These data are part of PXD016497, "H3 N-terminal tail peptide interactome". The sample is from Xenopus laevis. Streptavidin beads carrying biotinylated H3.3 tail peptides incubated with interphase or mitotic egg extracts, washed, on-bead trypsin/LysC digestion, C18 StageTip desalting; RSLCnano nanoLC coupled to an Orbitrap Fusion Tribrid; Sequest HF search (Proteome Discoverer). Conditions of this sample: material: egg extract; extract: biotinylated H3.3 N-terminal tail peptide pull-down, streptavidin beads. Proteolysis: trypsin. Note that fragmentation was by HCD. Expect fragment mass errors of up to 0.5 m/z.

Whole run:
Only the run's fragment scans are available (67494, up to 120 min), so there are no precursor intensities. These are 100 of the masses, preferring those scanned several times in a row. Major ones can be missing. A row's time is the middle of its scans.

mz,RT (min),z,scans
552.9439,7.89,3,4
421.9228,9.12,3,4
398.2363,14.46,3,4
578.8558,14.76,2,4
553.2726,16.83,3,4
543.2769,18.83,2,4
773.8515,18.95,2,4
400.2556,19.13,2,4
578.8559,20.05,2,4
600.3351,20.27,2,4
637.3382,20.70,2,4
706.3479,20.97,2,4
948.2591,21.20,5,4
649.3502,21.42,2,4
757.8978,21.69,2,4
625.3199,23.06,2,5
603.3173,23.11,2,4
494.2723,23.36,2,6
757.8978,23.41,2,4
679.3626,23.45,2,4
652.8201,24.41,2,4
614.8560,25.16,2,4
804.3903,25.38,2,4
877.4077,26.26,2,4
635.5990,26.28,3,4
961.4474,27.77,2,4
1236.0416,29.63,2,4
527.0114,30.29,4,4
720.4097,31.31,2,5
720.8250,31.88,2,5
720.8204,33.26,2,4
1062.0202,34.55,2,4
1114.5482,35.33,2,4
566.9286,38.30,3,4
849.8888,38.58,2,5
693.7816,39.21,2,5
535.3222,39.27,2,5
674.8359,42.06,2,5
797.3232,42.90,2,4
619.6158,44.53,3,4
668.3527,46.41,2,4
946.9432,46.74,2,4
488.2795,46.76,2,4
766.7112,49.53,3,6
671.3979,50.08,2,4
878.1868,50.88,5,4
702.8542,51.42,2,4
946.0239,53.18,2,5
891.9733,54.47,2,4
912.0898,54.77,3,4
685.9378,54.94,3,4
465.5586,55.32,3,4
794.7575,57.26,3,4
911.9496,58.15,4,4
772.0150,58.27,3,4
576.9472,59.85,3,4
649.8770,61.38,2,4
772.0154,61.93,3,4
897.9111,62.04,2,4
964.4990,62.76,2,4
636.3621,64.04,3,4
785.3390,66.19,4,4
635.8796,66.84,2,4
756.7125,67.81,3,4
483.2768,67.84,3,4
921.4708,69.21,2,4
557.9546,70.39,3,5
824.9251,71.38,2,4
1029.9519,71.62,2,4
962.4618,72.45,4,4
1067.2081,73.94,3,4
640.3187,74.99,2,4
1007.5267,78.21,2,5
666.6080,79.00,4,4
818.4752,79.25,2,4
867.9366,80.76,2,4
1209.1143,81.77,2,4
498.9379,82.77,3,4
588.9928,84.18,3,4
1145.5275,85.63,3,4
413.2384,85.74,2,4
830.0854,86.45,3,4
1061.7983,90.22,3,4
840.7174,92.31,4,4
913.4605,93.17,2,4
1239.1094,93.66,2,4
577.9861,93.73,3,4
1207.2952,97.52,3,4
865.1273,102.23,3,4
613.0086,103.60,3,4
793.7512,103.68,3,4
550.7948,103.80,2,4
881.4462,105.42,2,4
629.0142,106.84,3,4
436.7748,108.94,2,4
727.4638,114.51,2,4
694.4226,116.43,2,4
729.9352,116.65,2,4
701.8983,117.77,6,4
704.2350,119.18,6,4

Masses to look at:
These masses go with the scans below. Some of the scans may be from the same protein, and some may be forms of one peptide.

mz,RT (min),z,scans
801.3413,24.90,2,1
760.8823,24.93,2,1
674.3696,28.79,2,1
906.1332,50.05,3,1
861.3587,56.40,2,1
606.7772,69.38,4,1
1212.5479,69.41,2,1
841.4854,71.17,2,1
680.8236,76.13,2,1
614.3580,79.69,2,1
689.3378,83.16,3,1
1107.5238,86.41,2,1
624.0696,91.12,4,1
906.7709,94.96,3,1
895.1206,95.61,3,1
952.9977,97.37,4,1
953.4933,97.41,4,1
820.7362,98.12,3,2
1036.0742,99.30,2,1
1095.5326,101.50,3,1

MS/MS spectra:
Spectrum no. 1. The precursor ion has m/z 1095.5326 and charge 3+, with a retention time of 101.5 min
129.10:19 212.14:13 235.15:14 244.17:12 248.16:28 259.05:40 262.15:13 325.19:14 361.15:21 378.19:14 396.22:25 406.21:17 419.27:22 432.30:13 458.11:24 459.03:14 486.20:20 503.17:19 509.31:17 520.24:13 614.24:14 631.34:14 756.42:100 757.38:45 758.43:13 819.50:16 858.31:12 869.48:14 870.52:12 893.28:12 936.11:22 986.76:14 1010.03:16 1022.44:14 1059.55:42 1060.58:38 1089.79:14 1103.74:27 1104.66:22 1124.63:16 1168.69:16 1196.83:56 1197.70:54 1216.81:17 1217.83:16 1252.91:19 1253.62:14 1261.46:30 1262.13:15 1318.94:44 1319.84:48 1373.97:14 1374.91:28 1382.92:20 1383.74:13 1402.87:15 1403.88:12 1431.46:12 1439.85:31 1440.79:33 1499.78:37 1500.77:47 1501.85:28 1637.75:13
Best candidate: unidentified

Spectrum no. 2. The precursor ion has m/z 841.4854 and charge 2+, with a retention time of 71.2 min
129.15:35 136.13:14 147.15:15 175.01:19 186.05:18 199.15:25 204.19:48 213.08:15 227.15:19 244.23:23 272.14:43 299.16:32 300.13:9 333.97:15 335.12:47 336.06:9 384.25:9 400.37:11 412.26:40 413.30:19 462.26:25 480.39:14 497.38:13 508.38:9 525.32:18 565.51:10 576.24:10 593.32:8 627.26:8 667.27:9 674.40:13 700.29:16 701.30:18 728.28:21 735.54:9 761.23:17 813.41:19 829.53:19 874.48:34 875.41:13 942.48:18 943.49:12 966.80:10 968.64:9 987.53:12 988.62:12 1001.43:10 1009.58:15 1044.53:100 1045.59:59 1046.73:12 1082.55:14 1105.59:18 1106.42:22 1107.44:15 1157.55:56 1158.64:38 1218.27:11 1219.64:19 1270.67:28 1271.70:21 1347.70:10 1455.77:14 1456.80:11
Best candidate: ILGQLIGLNSPNSISR (0.99)
Source protein: Dual specificity protein kinase TTK (ttk.S, Q98T92)
Identified fragments: y1 = 175.01, y4 = 462.26, y5 = 576.24, y8 = 874.48, y9 = 987.53, y10 = 1044.53, y11 = 1157.55, y12 = 1270.67, y14 = 1455.77, b2 = 227.15, b4 = 412.26, b5 = 525.32, b10 = 1009.58, b5-NH3 = 508.38, a2 = 199.15, a4 = 384.25, a5 = 497.38, y8 M+1 = 875.41, y10 M+1 = 1045.59, y11 M+1 = 1158.64, y12 M+1 = 1271.70, y14 M+1 = 1456.80

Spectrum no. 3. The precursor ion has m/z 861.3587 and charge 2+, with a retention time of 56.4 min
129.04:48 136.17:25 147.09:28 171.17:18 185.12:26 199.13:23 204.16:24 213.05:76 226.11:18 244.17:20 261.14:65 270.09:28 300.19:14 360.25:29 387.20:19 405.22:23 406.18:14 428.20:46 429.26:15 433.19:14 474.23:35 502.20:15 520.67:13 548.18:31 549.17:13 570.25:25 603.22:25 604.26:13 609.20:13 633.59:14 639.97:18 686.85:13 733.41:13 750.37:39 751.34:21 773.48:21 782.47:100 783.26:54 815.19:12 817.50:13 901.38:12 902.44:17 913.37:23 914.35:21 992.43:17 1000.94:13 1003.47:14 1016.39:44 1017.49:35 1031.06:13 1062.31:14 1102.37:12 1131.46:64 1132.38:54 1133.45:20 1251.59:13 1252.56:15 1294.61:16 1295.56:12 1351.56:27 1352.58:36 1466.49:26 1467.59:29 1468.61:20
Best candidate: ASPDGYDCYFENVGGK (0.99)
Source protein: Prostaglandin reductase 1 (XELAEV_18006685mg, A0A974I3R1)
Identified fragments: y1 = 147.09, y2 = 204.16, y3 = 261.14, y4 = 360.25, y5 = 474.23, y6 = 603.22, y7 = 750.37, y8 = 913.37, y9 = 1016.39, y10 = 1131.46, y11 = 1294.61, y12 = 1351.56, y13 = 1466.49, y14^2 = 782.47, b5 = 428.20, y1-H2O = 129.04, y3-NH3 = 244.17, y14-H2O^2 = 773.48, imm. Y = 136.17, b5 M+1 = 429.26, y6 M+1 = 604.26, y7 M+1 = 751.34, y9 M+1 = 1017.49, y10 M+1 = 1132.38, y11 M+1 = 1295.56

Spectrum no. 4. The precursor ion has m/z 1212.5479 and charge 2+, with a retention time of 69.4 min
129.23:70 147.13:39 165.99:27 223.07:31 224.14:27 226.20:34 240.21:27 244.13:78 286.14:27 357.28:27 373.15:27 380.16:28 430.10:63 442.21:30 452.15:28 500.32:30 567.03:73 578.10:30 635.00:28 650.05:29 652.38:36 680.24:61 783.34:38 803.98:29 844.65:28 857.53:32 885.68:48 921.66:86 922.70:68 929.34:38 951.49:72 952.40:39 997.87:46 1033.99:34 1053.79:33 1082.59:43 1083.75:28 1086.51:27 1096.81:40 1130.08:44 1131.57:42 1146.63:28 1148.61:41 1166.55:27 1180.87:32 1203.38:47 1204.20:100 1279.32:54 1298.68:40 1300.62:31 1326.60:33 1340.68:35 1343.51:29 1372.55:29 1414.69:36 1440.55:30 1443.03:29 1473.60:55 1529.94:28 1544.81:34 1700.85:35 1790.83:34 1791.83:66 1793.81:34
Best candidate: YHEHITNGFENMPAGFMGMLK (0.90)
Source protein: Prostaglandin reductase 1 (XELAEV_18006685mg, A0A974I3R1)
Identified fragments: y1 = 147.13, y7 = 783.34, y9 = 951.49, y10 = 1082.59, y17^2 = 929.34, y18^2 = 997.87, b3 = 430.10, b5 = 680.24, b12 = 1473.60, y3-H2O = 373.15, parent-H2O^2 = 1203.38, y10 M+1 = 1083.75

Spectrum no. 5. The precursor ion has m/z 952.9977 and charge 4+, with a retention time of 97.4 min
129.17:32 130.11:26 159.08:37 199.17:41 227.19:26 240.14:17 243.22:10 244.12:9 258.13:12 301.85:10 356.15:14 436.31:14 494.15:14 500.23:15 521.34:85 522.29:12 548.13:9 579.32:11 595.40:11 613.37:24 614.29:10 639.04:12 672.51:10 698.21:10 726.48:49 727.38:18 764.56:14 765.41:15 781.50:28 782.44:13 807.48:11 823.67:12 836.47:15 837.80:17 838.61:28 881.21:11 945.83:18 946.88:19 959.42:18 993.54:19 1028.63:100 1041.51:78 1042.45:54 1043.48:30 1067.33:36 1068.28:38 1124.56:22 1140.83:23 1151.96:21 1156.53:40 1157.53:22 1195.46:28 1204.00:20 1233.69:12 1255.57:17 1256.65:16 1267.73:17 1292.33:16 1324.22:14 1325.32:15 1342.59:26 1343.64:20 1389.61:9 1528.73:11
Best candidate: LIEKELPPLKDGEVLLESEFWSVDPYMRPYSK selected as M+1 (0.99)
Source protein: Prostaglandin reductase 1 (XELAEV_18006685mg, A0A974I3R1)
Identified fragments: y4 = 494.15, y8 = 1041.51, y8^2 = 521.34, y9 = 1156.53, y10 = 1255.57, y11 = 1342.59, y12 = 1528.73, y22^2 = 1324.22, y26^3 = 1028.63, b2 = 227.19, b3 = 356.15, b5 = 613.37, b6 = 726.48, b11^2 = 639.04, b17^2 = 959.42, b19^2 = 1067.33, b20^2 = 1140.83, b21^2 = 1233.69, y1-H2O = 129.17, b5-H2O = 595.40, b18-H2O^2 = 993.54, a2 = 199.17, y6 or b14^2 = 781.50, imm. W = 159.08, b5 M+1 = 614.29, b6 M+1 = 727.38, y8 M+1 = 1042.45, y9 M+1 = 1157.53, y10 M+1 = 1256.65, y11 M+1 = 1343.64

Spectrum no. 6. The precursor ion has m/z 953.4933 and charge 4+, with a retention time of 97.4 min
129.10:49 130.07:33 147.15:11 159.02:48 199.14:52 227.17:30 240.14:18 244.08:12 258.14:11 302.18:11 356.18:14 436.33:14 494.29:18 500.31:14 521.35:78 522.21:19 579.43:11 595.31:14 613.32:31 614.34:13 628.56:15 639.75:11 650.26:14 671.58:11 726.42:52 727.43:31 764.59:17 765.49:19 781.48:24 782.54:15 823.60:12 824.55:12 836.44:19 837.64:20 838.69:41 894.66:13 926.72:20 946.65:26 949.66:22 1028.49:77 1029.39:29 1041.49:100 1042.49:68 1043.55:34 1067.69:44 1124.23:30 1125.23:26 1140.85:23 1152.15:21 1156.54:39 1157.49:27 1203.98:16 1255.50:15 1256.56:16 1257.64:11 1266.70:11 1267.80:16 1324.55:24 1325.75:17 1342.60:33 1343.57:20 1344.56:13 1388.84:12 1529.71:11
Best candidate: LIEKELPPLKDGEVLLESEFWSVDPYMRPYSK selected as M+3 (0.99)
Source protein: Prostaglandin reductase 1 (XELAEV_18006685mg, A0A974I3R1)
Identified fragments: y1 = 147.15, y4 = 494.29, y5 = 650.26, y8 = 1041.49, y8^2 = 521.35, y9 = 1156.54, y10 = 1255.50, y10^2 = 628.56, y11 = 1342.60, y15^2 = 946.65, y17^2 = 1067.69, y18^2 = 1124.23, y21^2 = 1266.70, y26^3 = 1028.49, b2 = 227.17, b3 = 356.18, b5 = 613.32, b6 = 726.42, b7 = 823.60, b16^2 = 894.66, b17^3 = 639.75, b20^2 = 1140.85, y1-H2O = 129.10, b5-H2O = 595.31, a2 = 199.14, b14^2 or y6 = 781.48, y22^2 or y11-H2O = 1324.55, imm. W = 159.02, b5 M+1 = 614.34, b6 M+1 = 727.43, y8 M+1 = 1042.49, y9 M+1 = 1157.49, y11 M+1 = 1343.57

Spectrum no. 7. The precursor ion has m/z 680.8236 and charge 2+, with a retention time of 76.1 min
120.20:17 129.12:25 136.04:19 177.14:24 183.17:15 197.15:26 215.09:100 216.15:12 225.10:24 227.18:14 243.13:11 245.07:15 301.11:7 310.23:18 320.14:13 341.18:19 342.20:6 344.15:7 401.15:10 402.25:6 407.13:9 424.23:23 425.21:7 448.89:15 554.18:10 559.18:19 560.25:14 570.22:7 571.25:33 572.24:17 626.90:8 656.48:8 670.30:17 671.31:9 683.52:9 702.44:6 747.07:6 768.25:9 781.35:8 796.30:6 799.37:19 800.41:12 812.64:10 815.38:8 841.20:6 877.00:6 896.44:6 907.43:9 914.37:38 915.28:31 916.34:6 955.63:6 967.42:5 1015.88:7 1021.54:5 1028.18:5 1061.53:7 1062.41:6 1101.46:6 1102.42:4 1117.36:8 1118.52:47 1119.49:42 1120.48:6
Best candidate: EIGFDEVFNYK (0.99)
Source protein: Prostaglandin reductase 1 (XELAEV_18006685mg, A0A974I3R1)
Identified fragments: y2 = 310.23, y3 = 424.23, y4 = 571.25, y5 = 670.30, y6 = 799.37, y7 = 914.37, y8 = 1061.53, y9 = 1118.52, b2 = 243.13, y1-H2O = 129.12, y3-NH3 = 407.13, y4-NH3 = 554.18, y6-H2O = 781.35, y7-H2O = 896.44, y7-H2O^2 = 448.89, y9-NH3 = 1101.46, b2-H2O = 225.10, a2 = 215.09, imm. F = 120.20, imm. Y = 136.04, y3 M+1 = 425.21, y5 M+1 = 671.31, y6 M+1 = 800.41, y8 M+1 = 1062.41, y9-NH3 M+1 = 1102.42, y9 M+1 = 1119.49

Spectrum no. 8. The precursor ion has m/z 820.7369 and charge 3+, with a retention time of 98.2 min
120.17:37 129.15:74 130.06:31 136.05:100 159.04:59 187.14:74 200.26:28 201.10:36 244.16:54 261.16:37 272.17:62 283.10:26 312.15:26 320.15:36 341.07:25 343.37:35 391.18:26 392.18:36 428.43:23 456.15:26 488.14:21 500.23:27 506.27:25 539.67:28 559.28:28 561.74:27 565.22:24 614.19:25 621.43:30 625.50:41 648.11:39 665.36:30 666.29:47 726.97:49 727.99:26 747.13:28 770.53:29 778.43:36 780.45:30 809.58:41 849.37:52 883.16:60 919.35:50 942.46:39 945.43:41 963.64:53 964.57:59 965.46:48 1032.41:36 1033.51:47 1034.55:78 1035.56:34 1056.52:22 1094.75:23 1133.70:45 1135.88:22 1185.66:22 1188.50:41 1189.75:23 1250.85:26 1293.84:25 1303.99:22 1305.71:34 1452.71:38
Best candidate: no confident match

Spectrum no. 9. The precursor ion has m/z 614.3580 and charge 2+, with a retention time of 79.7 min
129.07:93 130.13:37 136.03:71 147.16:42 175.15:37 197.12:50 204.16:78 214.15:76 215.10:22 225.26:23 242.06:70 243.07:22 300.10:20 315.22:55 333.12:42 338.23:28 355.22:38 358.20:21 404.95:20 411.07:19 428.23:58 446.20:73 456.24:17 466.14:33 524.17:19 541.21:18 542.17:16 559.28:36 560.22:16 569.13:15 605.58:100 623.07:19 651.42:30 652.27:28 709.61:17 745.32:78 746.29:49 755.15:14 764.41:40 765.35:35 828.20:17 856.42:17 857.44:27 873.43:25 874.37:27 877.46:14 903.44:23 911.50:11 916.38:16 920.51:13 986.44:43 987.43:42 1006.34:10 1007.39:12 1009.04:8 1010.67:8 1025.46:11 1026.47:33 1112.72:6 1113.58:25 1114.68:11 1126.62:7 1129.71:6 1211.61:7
Best candidate: QLLQWIIEGK (0.99)
Source protein: Prostaglandin reductase 1 (XELAEV_18006685mg, A0A974I3R1)
Identified fragments: y1 = 147.16, y2 = 204.16, y3 = 333.12, y4 = 446.20, y5 = 559.28, y6 = 745.32, y7 = 873.43, y8 = 986.44, b2 = 242.06, b3 = 355.22, y1-H2O = 129.07, y7-NH3 = 856.42, b3-NH3 = 338.23, b4-NH3 = 466.14, b6-H2O = 764.41, b7-H2O = 877.46, a2 = 214.15, y4-H2O or y7-H2O^2 = 428.23, parent-H2O^2 = 605.58, y5 M+1 = 560.22, y6 M+1 = 746.29

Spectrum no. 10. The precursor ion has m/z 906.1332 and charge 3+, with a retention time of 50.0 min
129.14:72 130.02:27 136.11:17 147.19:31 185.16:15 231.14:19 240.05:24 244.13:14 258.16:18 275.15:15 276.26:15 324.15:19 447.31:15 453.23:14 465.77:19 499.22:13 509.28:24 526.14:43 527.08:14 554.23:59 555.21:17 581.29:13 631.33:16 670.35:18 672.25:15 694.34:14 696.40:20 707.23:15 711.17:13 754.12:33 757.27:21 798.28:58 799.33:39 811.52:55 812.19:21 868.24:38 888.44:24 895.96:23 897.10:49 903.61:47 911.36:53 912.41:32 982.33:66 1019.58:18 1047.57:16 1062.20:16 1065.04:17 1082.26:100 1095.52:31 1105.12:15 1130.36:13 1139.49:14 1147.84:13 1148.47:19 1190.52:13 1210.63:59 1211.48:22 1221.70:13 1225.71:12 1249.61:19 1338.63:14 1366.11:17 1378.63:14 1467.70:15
Best candidate: TEEGHPFKPLLEKDIALSSDSFQK (0.99)
Source protein: Reticulon-3-B (rtn3-b, Q68EW1)
Identified fragments: y1 = 147.19, y2 = 275.15, y4 = 509.28, y6 = 711.17, y8 = 911.36, y9 = 982.33, y10 = 1095.52, y11 = 1210.63, y12 = 1338.63, y13 = 1467.70, y16^2 = 895.96, y19^2 = 1082.26, b2 = 231.14, b5 = 554.23, b11 = 1249.61, b12 = 1378.63, b13^2 = 754.12, b14^2 = 811.52, b15^2 = 868.24, b16^2 = 903.61, b21^2 = 1148.47, y1-H2O = 129.14, y2-NH3 = 258.16, y6-NH3 = 694.34, y7 or b7 = 798.28, b22^2 or a11 = 1221.70, b5 M+1 = 555.21, y8 M+1 = 912.41, y11 M+1 = 1211.48

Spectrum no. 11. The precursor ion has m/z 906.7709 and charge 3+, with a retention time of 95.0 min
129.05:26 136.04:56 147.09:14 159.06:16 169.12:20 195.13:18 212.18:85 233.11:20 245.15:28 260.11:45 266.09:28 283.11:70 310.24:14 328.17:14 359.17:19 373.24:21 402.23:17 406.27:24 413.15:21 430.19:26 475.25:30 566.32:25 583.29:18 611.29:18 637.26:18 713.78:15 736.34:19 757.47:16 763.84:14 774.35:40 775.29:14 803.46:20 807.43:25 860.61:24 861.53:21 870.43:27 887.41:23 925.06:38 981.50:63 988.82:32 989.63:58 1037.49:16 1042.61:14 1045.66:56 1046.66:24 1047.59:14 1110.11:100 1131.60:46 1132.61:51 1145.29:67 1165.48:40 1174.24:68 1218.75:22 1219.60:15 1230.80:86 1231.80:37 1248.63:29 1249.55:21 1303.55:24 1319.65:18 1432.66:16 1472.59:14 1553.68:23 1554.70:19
Best candidate: NPAFPVGGYYVAYAGWTTHFISDGK (0.99)
Source protein: Prostaglandin reductase 1 (XELAEV_18006685mg, A0A974I3R1)
Identified fragments: y1 = 147.09, y4 = 406.27, y5^2 = 260.11, y7 = 803.46, y11 = 1248.63, y12 = 1319.65, y14 = 1553.68, y21^2 = 1145.29, y22^2 = 1218.75, b2 = 212.18, b3 = 283.11, b4 = 430.19, b11 = 1165.48, b11^2 = 583.29, b14^2 = 736.34, y1-H2O = 129.05, y8-NH3 = 887.41, b3-NH3 = 266.09, b4-NH3 = 413.15, a4 or y7^2 = 402.23, imm. Y = 136.04, imm. W = 159.06, y11 M+1 = 1249.55, y14 M+1 = 1554.70

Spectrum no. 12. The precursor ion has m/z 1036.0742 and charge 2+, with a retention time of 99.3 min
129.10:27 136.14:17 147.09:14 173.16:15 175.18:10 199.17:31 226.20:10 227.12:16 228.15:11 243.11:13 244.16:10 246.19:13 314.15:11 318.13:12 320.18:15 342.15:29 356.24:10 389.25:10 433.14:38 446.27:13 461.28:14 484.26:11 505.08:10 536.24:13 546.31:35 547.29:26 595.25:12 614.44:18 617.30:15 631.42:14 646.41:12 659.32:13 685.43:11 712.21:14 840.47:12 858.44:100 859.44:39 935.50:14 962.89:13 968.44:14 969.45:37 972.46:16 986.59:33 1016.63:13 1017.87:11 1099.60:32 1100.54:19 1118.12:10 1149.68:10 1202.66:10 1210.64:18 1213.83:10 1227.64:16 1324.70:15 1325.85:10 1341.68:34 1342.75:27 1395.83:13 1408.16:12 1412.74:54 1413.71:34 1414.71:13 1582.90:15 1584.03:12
Best candidate: LIDFGIANQIQPDVTSIVK (0.99)
Source protein: Dual specificity protein kinase TTK (ttk.S, Q98T92)
Identified fragments: y1 = 147.09, y2 = 246.19, y4 = 446.27, y5 = 547.29, y6 = 646.41, y8 = 858.44, y9 = 986.59, y10 = 1099.60, y11 = 1227.64, y11^2 = 614.44, y12 = 1341.68, y13 = 1412.74, y15 = 1582.90, b2 = 227.12, b3 = 342.15, b5 = 546.31, b6 = 659.32, b9 = 972.46, y1-H2O = 129.10, y8-H2O = 840.47, y9-NH3 = 969.45, y11-NH3 = 1210.64, y12-NH3 = 1324.70, a2 = 199.17, a3 = 314.15, a4 = 461.28, a6 = 631.42, y8 M+1 = 859.44, y10 M+1 = 1100.54, y12-NH3 M+1 = 1325.85, y12 M+1 = 1342.75, y13 M+1 = 1413.71, y15 M+1 = 1584.03

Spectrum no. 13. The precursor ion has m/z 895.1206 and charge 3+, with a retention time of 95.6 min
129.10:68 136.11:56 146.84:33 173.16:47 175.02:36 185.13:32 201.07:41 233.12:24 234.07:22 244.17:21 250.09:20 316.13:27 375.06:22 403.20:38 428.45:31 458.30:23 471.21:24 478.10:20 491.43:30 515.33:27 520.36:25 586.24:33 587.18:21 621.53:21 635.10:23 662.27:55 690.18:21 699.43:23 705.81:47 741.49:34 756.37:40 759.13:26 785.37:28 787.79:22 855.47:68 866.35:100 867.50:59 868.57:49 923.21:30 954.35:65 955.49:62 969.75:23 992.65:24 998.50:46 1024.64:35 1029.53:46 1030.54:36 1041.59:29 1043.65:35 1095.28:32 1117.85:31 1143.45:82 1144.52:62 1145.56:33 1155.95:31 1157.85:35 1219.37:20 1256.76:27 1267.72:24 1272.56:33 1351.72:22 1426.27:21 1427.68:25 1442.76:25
Best candidate: NRTVDIGVVSAEDALNYGFSGVMLR (0.99)
Source protein: NADH dehydrogenase [ubiquinone] iron-sulfur protein 2, mitochondrial (ndufs2.S, Q32NR8)
Identified fragments: y1 = 175.02, y6 = 662.27, y8 = 866.35, y9 = 1029.53, y9^2 = 515.33, y10 = 1143.45, y13 = 1442.76, b4 = 471.21, b5 = 586.24, b6 = 699.43, b7 = 756.37, b8 = 855.47, b8^2 = 428.45, b9 = 954.35, b9^2 = 478.10, b10 = 1041.59, b12^2 = 621.53, b14 = 1427.68, y8 M+1 = 867.50, y9 M+1 = 1030.54, y10 M+1 = 1144.52

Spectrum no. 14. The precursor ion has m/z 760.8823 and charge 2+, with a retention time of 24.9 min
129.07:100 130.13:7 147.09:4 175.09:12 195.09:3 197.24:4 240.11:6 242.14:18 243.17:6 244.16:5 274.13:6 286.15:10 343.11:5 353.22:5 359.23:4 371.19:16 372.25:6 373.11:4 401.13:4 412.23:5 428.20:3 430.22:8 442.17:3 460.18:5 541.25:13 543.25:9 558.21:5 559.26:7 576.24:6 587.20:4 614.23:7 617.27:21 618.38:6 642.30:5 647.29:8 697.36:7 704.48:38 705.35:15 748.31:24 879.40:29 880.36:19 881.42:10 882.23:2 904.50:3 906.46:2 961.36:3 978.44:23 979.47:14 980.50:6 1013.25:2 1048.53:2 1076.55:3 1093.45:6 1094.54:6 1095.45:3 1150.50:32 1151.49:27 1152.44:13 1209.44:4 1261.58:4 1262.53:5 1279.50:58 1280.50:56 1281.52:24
Best candidate: LKEGDVMMGSQVAR (0.99)
Source protein: Prostaglandin reductase 1 (XELAEV_18006685mg, A0A974I3R1)
Identified fragments: y1 = 175.09, y6 = 617.27, y7 = 748.31, y8 = 879.40, y9 = 978.44, y10 = 1093.45, y11 = 1150.50, y12 = 1279.50, y13^2 = 704.48, b2 = 242.14, b3 = 371.19, b4 = 428.20, b5 = 543.25, b6 = 642.30, b8 = 904.50, b9 = 961.36, b10 = 1048.53, y10-NH3 = 1076.55, y12-H2O = 1261.58, y12-NH3 = 1262.53, b3-H2O = 353.22, a3 = 343.11, a6 = 614.23, b3 M+1 = 372.25, y6 M+1 = 618.38, y8 M+1 = 880.36, y9 M+1 = 979.47, y11 M+1 = 1151.49, y12 M+1 = 1280.50

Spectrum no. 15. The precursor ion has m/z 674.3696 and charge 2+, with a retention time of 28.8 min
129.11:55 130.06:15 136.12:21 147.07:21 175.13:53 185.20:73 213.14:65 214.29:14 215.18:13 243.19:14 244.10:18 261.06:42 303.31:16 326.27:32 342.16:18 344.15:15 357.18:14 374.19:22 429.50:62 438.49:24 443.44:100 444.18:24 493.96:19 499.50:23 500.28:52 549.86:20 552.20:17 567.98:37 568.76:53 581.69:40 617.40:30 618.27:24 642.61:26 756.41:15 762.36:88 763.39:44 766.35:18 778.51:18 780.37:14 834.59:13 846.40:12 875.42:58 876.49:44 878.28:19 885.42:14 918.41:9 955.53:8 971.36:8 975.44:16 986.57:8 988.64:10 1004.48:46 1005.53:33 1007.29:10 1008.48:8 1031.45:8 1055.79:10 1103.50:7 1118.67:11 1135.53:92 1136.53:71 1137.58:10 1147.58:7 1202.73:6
Best candidate: LVMELSGESVKR (0.99)
Source protein: NADH dehydrogenase [ubiquinone] iron-sulfur protein 2, mitochondrial (ndufs2.S, Q32NR8)
Identified fragments: y1 = 175.13, y2 = 303.31, y5 = 618.27, y7 = 762.36, y8 = 875.42, y8^2 = 438.49, y9 = 1004.48, y10 = 1135.53, y10^2 = 568.76, b2 = 213.14, b3 = 344.15, a2 = 185.20, a9 = 918.41, y7 M+1 = 763.39, y9 M+1 = 1005.53, y10 M+1 = 1136.53

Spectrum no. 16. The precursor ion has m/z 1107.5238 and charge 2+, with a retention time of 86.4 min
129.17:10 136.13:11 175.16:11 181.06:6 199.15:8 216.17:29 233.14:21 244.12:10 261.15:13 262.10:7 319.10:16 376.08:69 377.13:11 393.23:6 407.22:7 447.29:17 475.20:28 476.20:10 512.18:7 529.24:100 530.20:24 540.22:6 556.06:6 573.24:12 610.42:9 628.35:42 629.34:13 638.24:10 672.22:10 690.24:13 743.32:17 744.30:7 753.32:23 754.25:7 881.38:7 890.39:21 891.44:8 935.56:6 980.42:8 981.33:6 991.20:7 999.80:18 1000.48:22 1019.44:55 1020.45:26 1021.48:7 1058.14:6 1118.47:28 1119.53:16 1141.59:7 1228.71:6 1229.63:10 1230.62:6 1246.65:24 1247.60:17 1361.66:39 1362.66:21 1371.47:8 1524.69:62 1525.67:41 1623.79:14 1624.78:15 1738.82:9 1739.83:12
Best candidate: SQPYDVYDQVEFDVPIGSR (0.99)
Source protein: NADH dehydrogenase [ubiquinone] iron-sulfur protein 2, mitochondrial (ndufs2.S, Q32NR8)
Identified fragments: y1 = 175.16, y2 = 262.10, y3 = 319.10, y5 = 529.24, y6 = 628.35, y7 = 743.32, y8 = 890.39, y9 = 1019.44, y10 = 1118.47, y11 = 1246.65, y12 = 1361.66, y13 = 1524.69, y14 = 1623.79, y15 = 1738.82, y17^2 = 999.80, b2 = 216.17, b6 = 690.24, y2-H2O = 244.12, y5-NH3 = 512.18, y11-H2O = 1228.71, y11-NH3 = 1229.63, b2-NH3 = 199.15, b5-H2O = 573.24, b6-H2O = 672.22, imm. Y = 136.13, y5 M+1 = 530.20, y6 M+1 = 629.34, y7 M+1 = 744.30, y8 M+1 = 891.44, y9 M+1 = 1020.45, y10 M+1 = 1119.53, y11-NH3 M+1 = 1230.62, y11 M+1 = 1247.60, y12 M+1 = 1362.66, y13 M+1 = 1525.67, y14 M+1 = 1624.78, y15 M+1 = 1739.83

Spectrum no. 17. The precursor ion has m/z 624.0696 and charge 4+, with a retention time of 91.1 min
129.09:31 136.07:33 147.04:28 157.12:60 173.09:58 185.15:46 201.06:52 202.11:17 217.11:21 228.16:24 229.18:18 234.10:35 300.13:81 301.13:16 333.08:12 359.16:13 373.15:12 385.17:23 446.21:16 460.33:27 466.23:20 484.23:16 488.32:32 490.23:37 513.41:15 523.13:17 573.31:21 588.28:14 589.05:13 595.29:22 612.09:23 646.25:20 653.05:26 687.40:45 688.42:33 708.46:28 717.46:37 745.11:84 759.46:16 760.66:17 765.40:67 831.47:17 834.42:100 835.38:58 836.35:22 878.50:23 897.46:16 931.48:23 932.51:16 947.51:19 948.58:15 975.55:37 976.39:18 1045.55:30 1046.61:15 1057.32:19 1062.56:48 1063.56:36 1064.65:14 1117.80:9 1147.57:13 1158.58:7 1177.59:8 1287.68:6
Best candidate: NFSIRVDEVEEMLTNNRIWK (0.99)
Source protein: NADH dehydrogenase [ubiquinone] iron-sulfur protein 2, mitochondrial (ndufs2.S, Q32NR8)
Identified fragments: y1 = 147.04, y2 = 333.08, y3 = 446.21, y7 = 931.48, y7^2 = 466.23, y8^2 = 523.13, y9^2 = 588.28, y10^2 = 653.05, y13^2 = 831.47, y18^3 = 745.11, b10^2 = 595.29, y1-H2O = 129.09, y9-NH3 = 1158.58, y10-NH3 = 1287.68, y11-H2O^2 = 708.46, a2 = 234.10, b6^2 or y5^2 = 359.16, b6 or y11^2 = 717.46, y7 M+1 = 932.51

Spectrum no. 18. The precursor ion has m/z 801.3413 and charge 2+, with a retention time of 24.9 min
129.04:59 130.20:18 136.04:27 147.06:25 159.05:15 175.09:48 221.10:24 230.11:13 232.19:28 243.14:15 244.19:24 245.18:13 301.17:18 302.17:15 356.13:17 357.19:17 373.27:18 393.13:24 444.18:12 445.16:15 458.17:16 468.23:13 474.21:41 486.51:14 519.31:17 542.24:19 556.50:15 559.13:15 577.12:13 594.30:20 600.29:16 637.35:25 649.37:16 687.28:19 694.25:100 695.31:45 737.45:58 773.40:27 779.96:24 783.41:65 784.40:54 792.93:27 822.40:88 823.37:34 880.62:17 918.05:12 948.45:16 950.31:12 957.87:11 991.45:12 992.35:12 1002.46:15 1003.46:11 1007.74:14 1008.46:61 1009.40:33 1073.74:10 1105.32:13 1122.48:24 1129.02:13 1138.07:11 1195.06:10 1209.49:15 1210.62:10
Best candidate: YGGDSNWQGYNQGR (0.99)
Source protein: 5'-3' exoribonuclease (xrn2.L, A0A1L8G7M9)
Identified fragments: y1 = 175.09, y2 = 232.19, y4 = 474.21, y5 = 637.35, y6 = 694.25, y7 = 822.40, y8 = 1008.46, y9 = 1122.48, y10 = 1209.49, b2 = 221.10, b4 = 393.13, b6 = 594.30, y8-NH3 = 991.45, b6-NH3 = 577.12, imm. W = 159.05, y6 M+1 = 695.31, y7 M+1 = 823.37, y8 M+1 = 1009.40, y10 M+1 = 1210.62

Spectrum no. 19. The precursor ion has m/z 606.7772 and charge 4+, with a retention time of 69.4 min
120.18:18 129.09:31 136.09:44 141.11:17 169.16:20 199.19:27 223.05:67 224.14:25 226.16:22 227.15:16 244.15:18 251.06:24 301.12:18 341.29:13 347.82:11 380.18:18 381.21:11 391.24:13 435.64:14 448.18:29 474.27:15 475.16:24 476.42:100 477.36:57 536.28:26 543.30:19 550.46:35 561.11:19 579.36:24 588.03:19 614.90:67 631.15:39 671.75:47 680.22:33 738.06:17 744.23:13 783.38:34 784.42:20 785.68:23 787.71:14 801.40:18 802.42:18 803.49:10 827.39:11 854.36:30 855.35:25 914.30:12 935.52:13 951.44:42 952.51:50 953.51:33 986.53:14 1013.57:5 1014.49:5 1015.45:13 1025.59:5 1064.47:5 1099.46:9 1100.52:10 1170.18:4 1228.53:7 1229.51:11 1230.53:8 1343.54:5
The same neutral mass as scan 4, in a different charge state and at about the same time. Shared peaks include that scan's b5, y7 and y9.
Best candidate: YHEHITNGFENMPAGFMGMLK (0.99)
Source protein: Prostaglandin reductase 1 (XELAEV_18006685mg, A0A974I3R1)
Identified fragments: y3 = 391.24, y4 = 448.18, y5 = 579.36, y7 = 783.38, y8 = 854.36, y9 = 951.44, b2 = 301.12, b5 = 680.22, b8 = 952.51, b9 = 1099.46, b9^2 = 550.46, b10 = 1228.53, b10^2 = 614.90, b11^2 = 671.75, b13^2 = 785.68, y1-H2O = 129.09, y10-H2O = 1064.47, imm. F = 120.18, imm. Y = 136.09, y7 M+1 = 784.42, b8 M+1 = 953.51

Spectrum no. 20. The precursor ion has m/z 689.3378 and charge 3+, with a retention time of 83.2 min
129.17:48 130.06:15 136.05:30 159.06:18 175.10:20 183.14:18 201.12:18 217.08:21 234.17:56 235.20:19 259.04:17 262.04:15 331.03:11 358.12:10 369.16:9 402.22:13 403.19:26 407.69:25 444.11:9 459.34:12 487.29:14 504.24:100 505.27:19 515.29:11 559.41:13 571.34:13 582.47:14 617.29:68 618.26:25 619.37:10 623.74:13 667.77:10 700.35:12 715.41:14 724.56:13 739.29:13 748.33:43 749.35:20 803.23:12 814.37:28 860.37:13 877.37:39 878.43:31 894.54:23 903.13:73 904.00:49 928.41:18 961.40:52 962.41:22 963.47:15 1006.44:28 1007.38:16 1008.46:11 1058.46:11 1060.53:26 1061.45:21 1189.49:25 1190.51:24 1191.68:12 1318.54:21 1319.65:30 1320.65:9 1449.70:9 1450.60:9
Best candidate: NFSIRVDEVEEMLTNNR (0.99)
Source protein: NADH dehydrogenase [ubiquinone] iron-sulfur protein 2, mitochondrial (ndufs2.S, Q32NR8)
Identified fragments: y1 = 175.10, y3 = 403.19, y4 = 504.24, y5 = 617.29, y6 = 748.33, y7 = 877.37, y8 = 1006.44, y13^2 = 803.23, y15^2 = 903.13, b2 = 262.04, b8 = 961.40, b9 = 1060.53, b10 = 1189.49, b11 = 1318.54, b12 = 1449.70, y7-NH3 = 860.37, b3-H2O = 331.03, b4-H2O = 444.11, b6-NH3 = 700.35, b7-H2O = 814.37, a2 = 234.17, y4 M+1 = 505.27, y6 M+1 = 749.35, b8 M+1 = 962.41, y8 M+1 = 1007.38, b9 M+1 = 1061.45, b10 M+1 = 1190.51, b12 M+1 = 1450.60

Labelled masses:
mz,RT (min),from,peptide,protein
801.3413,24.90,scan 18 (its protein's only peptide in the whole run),YGGDSNWQGYNQGR,xrn2.L (rests on one peptide)
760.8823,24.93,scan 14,LKEGDVMMGSQVAR,Prostaglandin reductase 1 (A0A974I3R1)
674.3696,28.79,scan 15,LVMELSGESVKR,ndufs2.S
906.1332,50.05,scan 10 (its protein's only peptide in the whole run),TEEGHPFKPLLEKDIALSSDSFQK,rtn3-b (rests on one peptide)
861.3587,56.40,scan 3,ASPDGYDCYFENVGGK,Prostaglandin reductase 1 (A0A974I3R1)
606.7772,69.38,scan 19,YHEHITNGFENMPAGFMGMLK,Prostaglandin reductase 1 (A0A974I3R1)
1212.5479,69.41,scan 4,YHEHITNGFENMPAGFMGMLK,Prostaglandin reductase 1 (A0A974I3R1)
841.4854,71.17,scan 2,ILGQLIGLNSPNSISR,ttk.S
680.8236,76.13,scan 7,EIGFDEVFNYK,Prostaglandin reductase 1 (A0A974I3R1)
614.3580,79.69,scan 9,QLLQWIIEGK,Prostaglandin reductase 1 (A0A974I3R1)
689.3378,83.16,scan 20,NFSIRVDEVEEMLTNNR,ndufs2.S
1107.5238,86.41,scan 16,SQPYDVYDQVEFDVPIGSR,ndufs2.S
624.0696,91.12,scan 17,NFSIRVDEVEEMLTNNRIWK,ndufs2.S
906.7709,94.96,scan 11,NPAFPVGGYYVAYAGWTTHFISDGK,Prostaglandin reductase 1 (A0A974I3R1)
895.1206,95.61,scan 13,NRTVDIGVVSAEDALNYGFSGVMLR,ndufs2.S
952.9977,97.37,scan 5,LIEKELPPLKDGEVLLESEFWSVDPYMRPYSK selected as M+1,Prostaglandin reductase 1 (A0A974I3R1)
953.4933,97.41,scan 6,LIEKELPPLKDGEVLLESEFWSVDPYMRPYSK selected as M+3,Prostaglandin reductase 1 (A0A974I3R1)
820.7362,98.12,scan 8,no label,-
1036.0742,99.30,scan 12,LIDFGIANQIQPDVTSIVK,ttk.S
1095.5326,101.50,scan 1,no label,-

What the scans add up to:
- Scans 2 and 12: 2 peptides of Dual specificity protein kinase TTK (ttk.S, Q98T92). These scans cover residues 683-701 and 835-850 of its 882 residues.
- Scans 3, 4, 5, 6, 7, 9, 11, 14 and 19: 7 peptides of Prostaglandin reductase 1 (XELAEV_18006685mg, A0A974I3R1). These scans cover residues 37-68, 71-84, 90-114, 198-208, 220-235, 299-308 and 311-331 of its 342 residues.
- Scans 13, 15, 16, 17 and 20: 5 peptides of NADH dehydrogenase [ubiquinone] iron-sulfur protein 2, mitochondrial (ndufs2.S, Q32NR8). These scans cover residues 93-104, 246-290 and 301-319 of its 459 residues.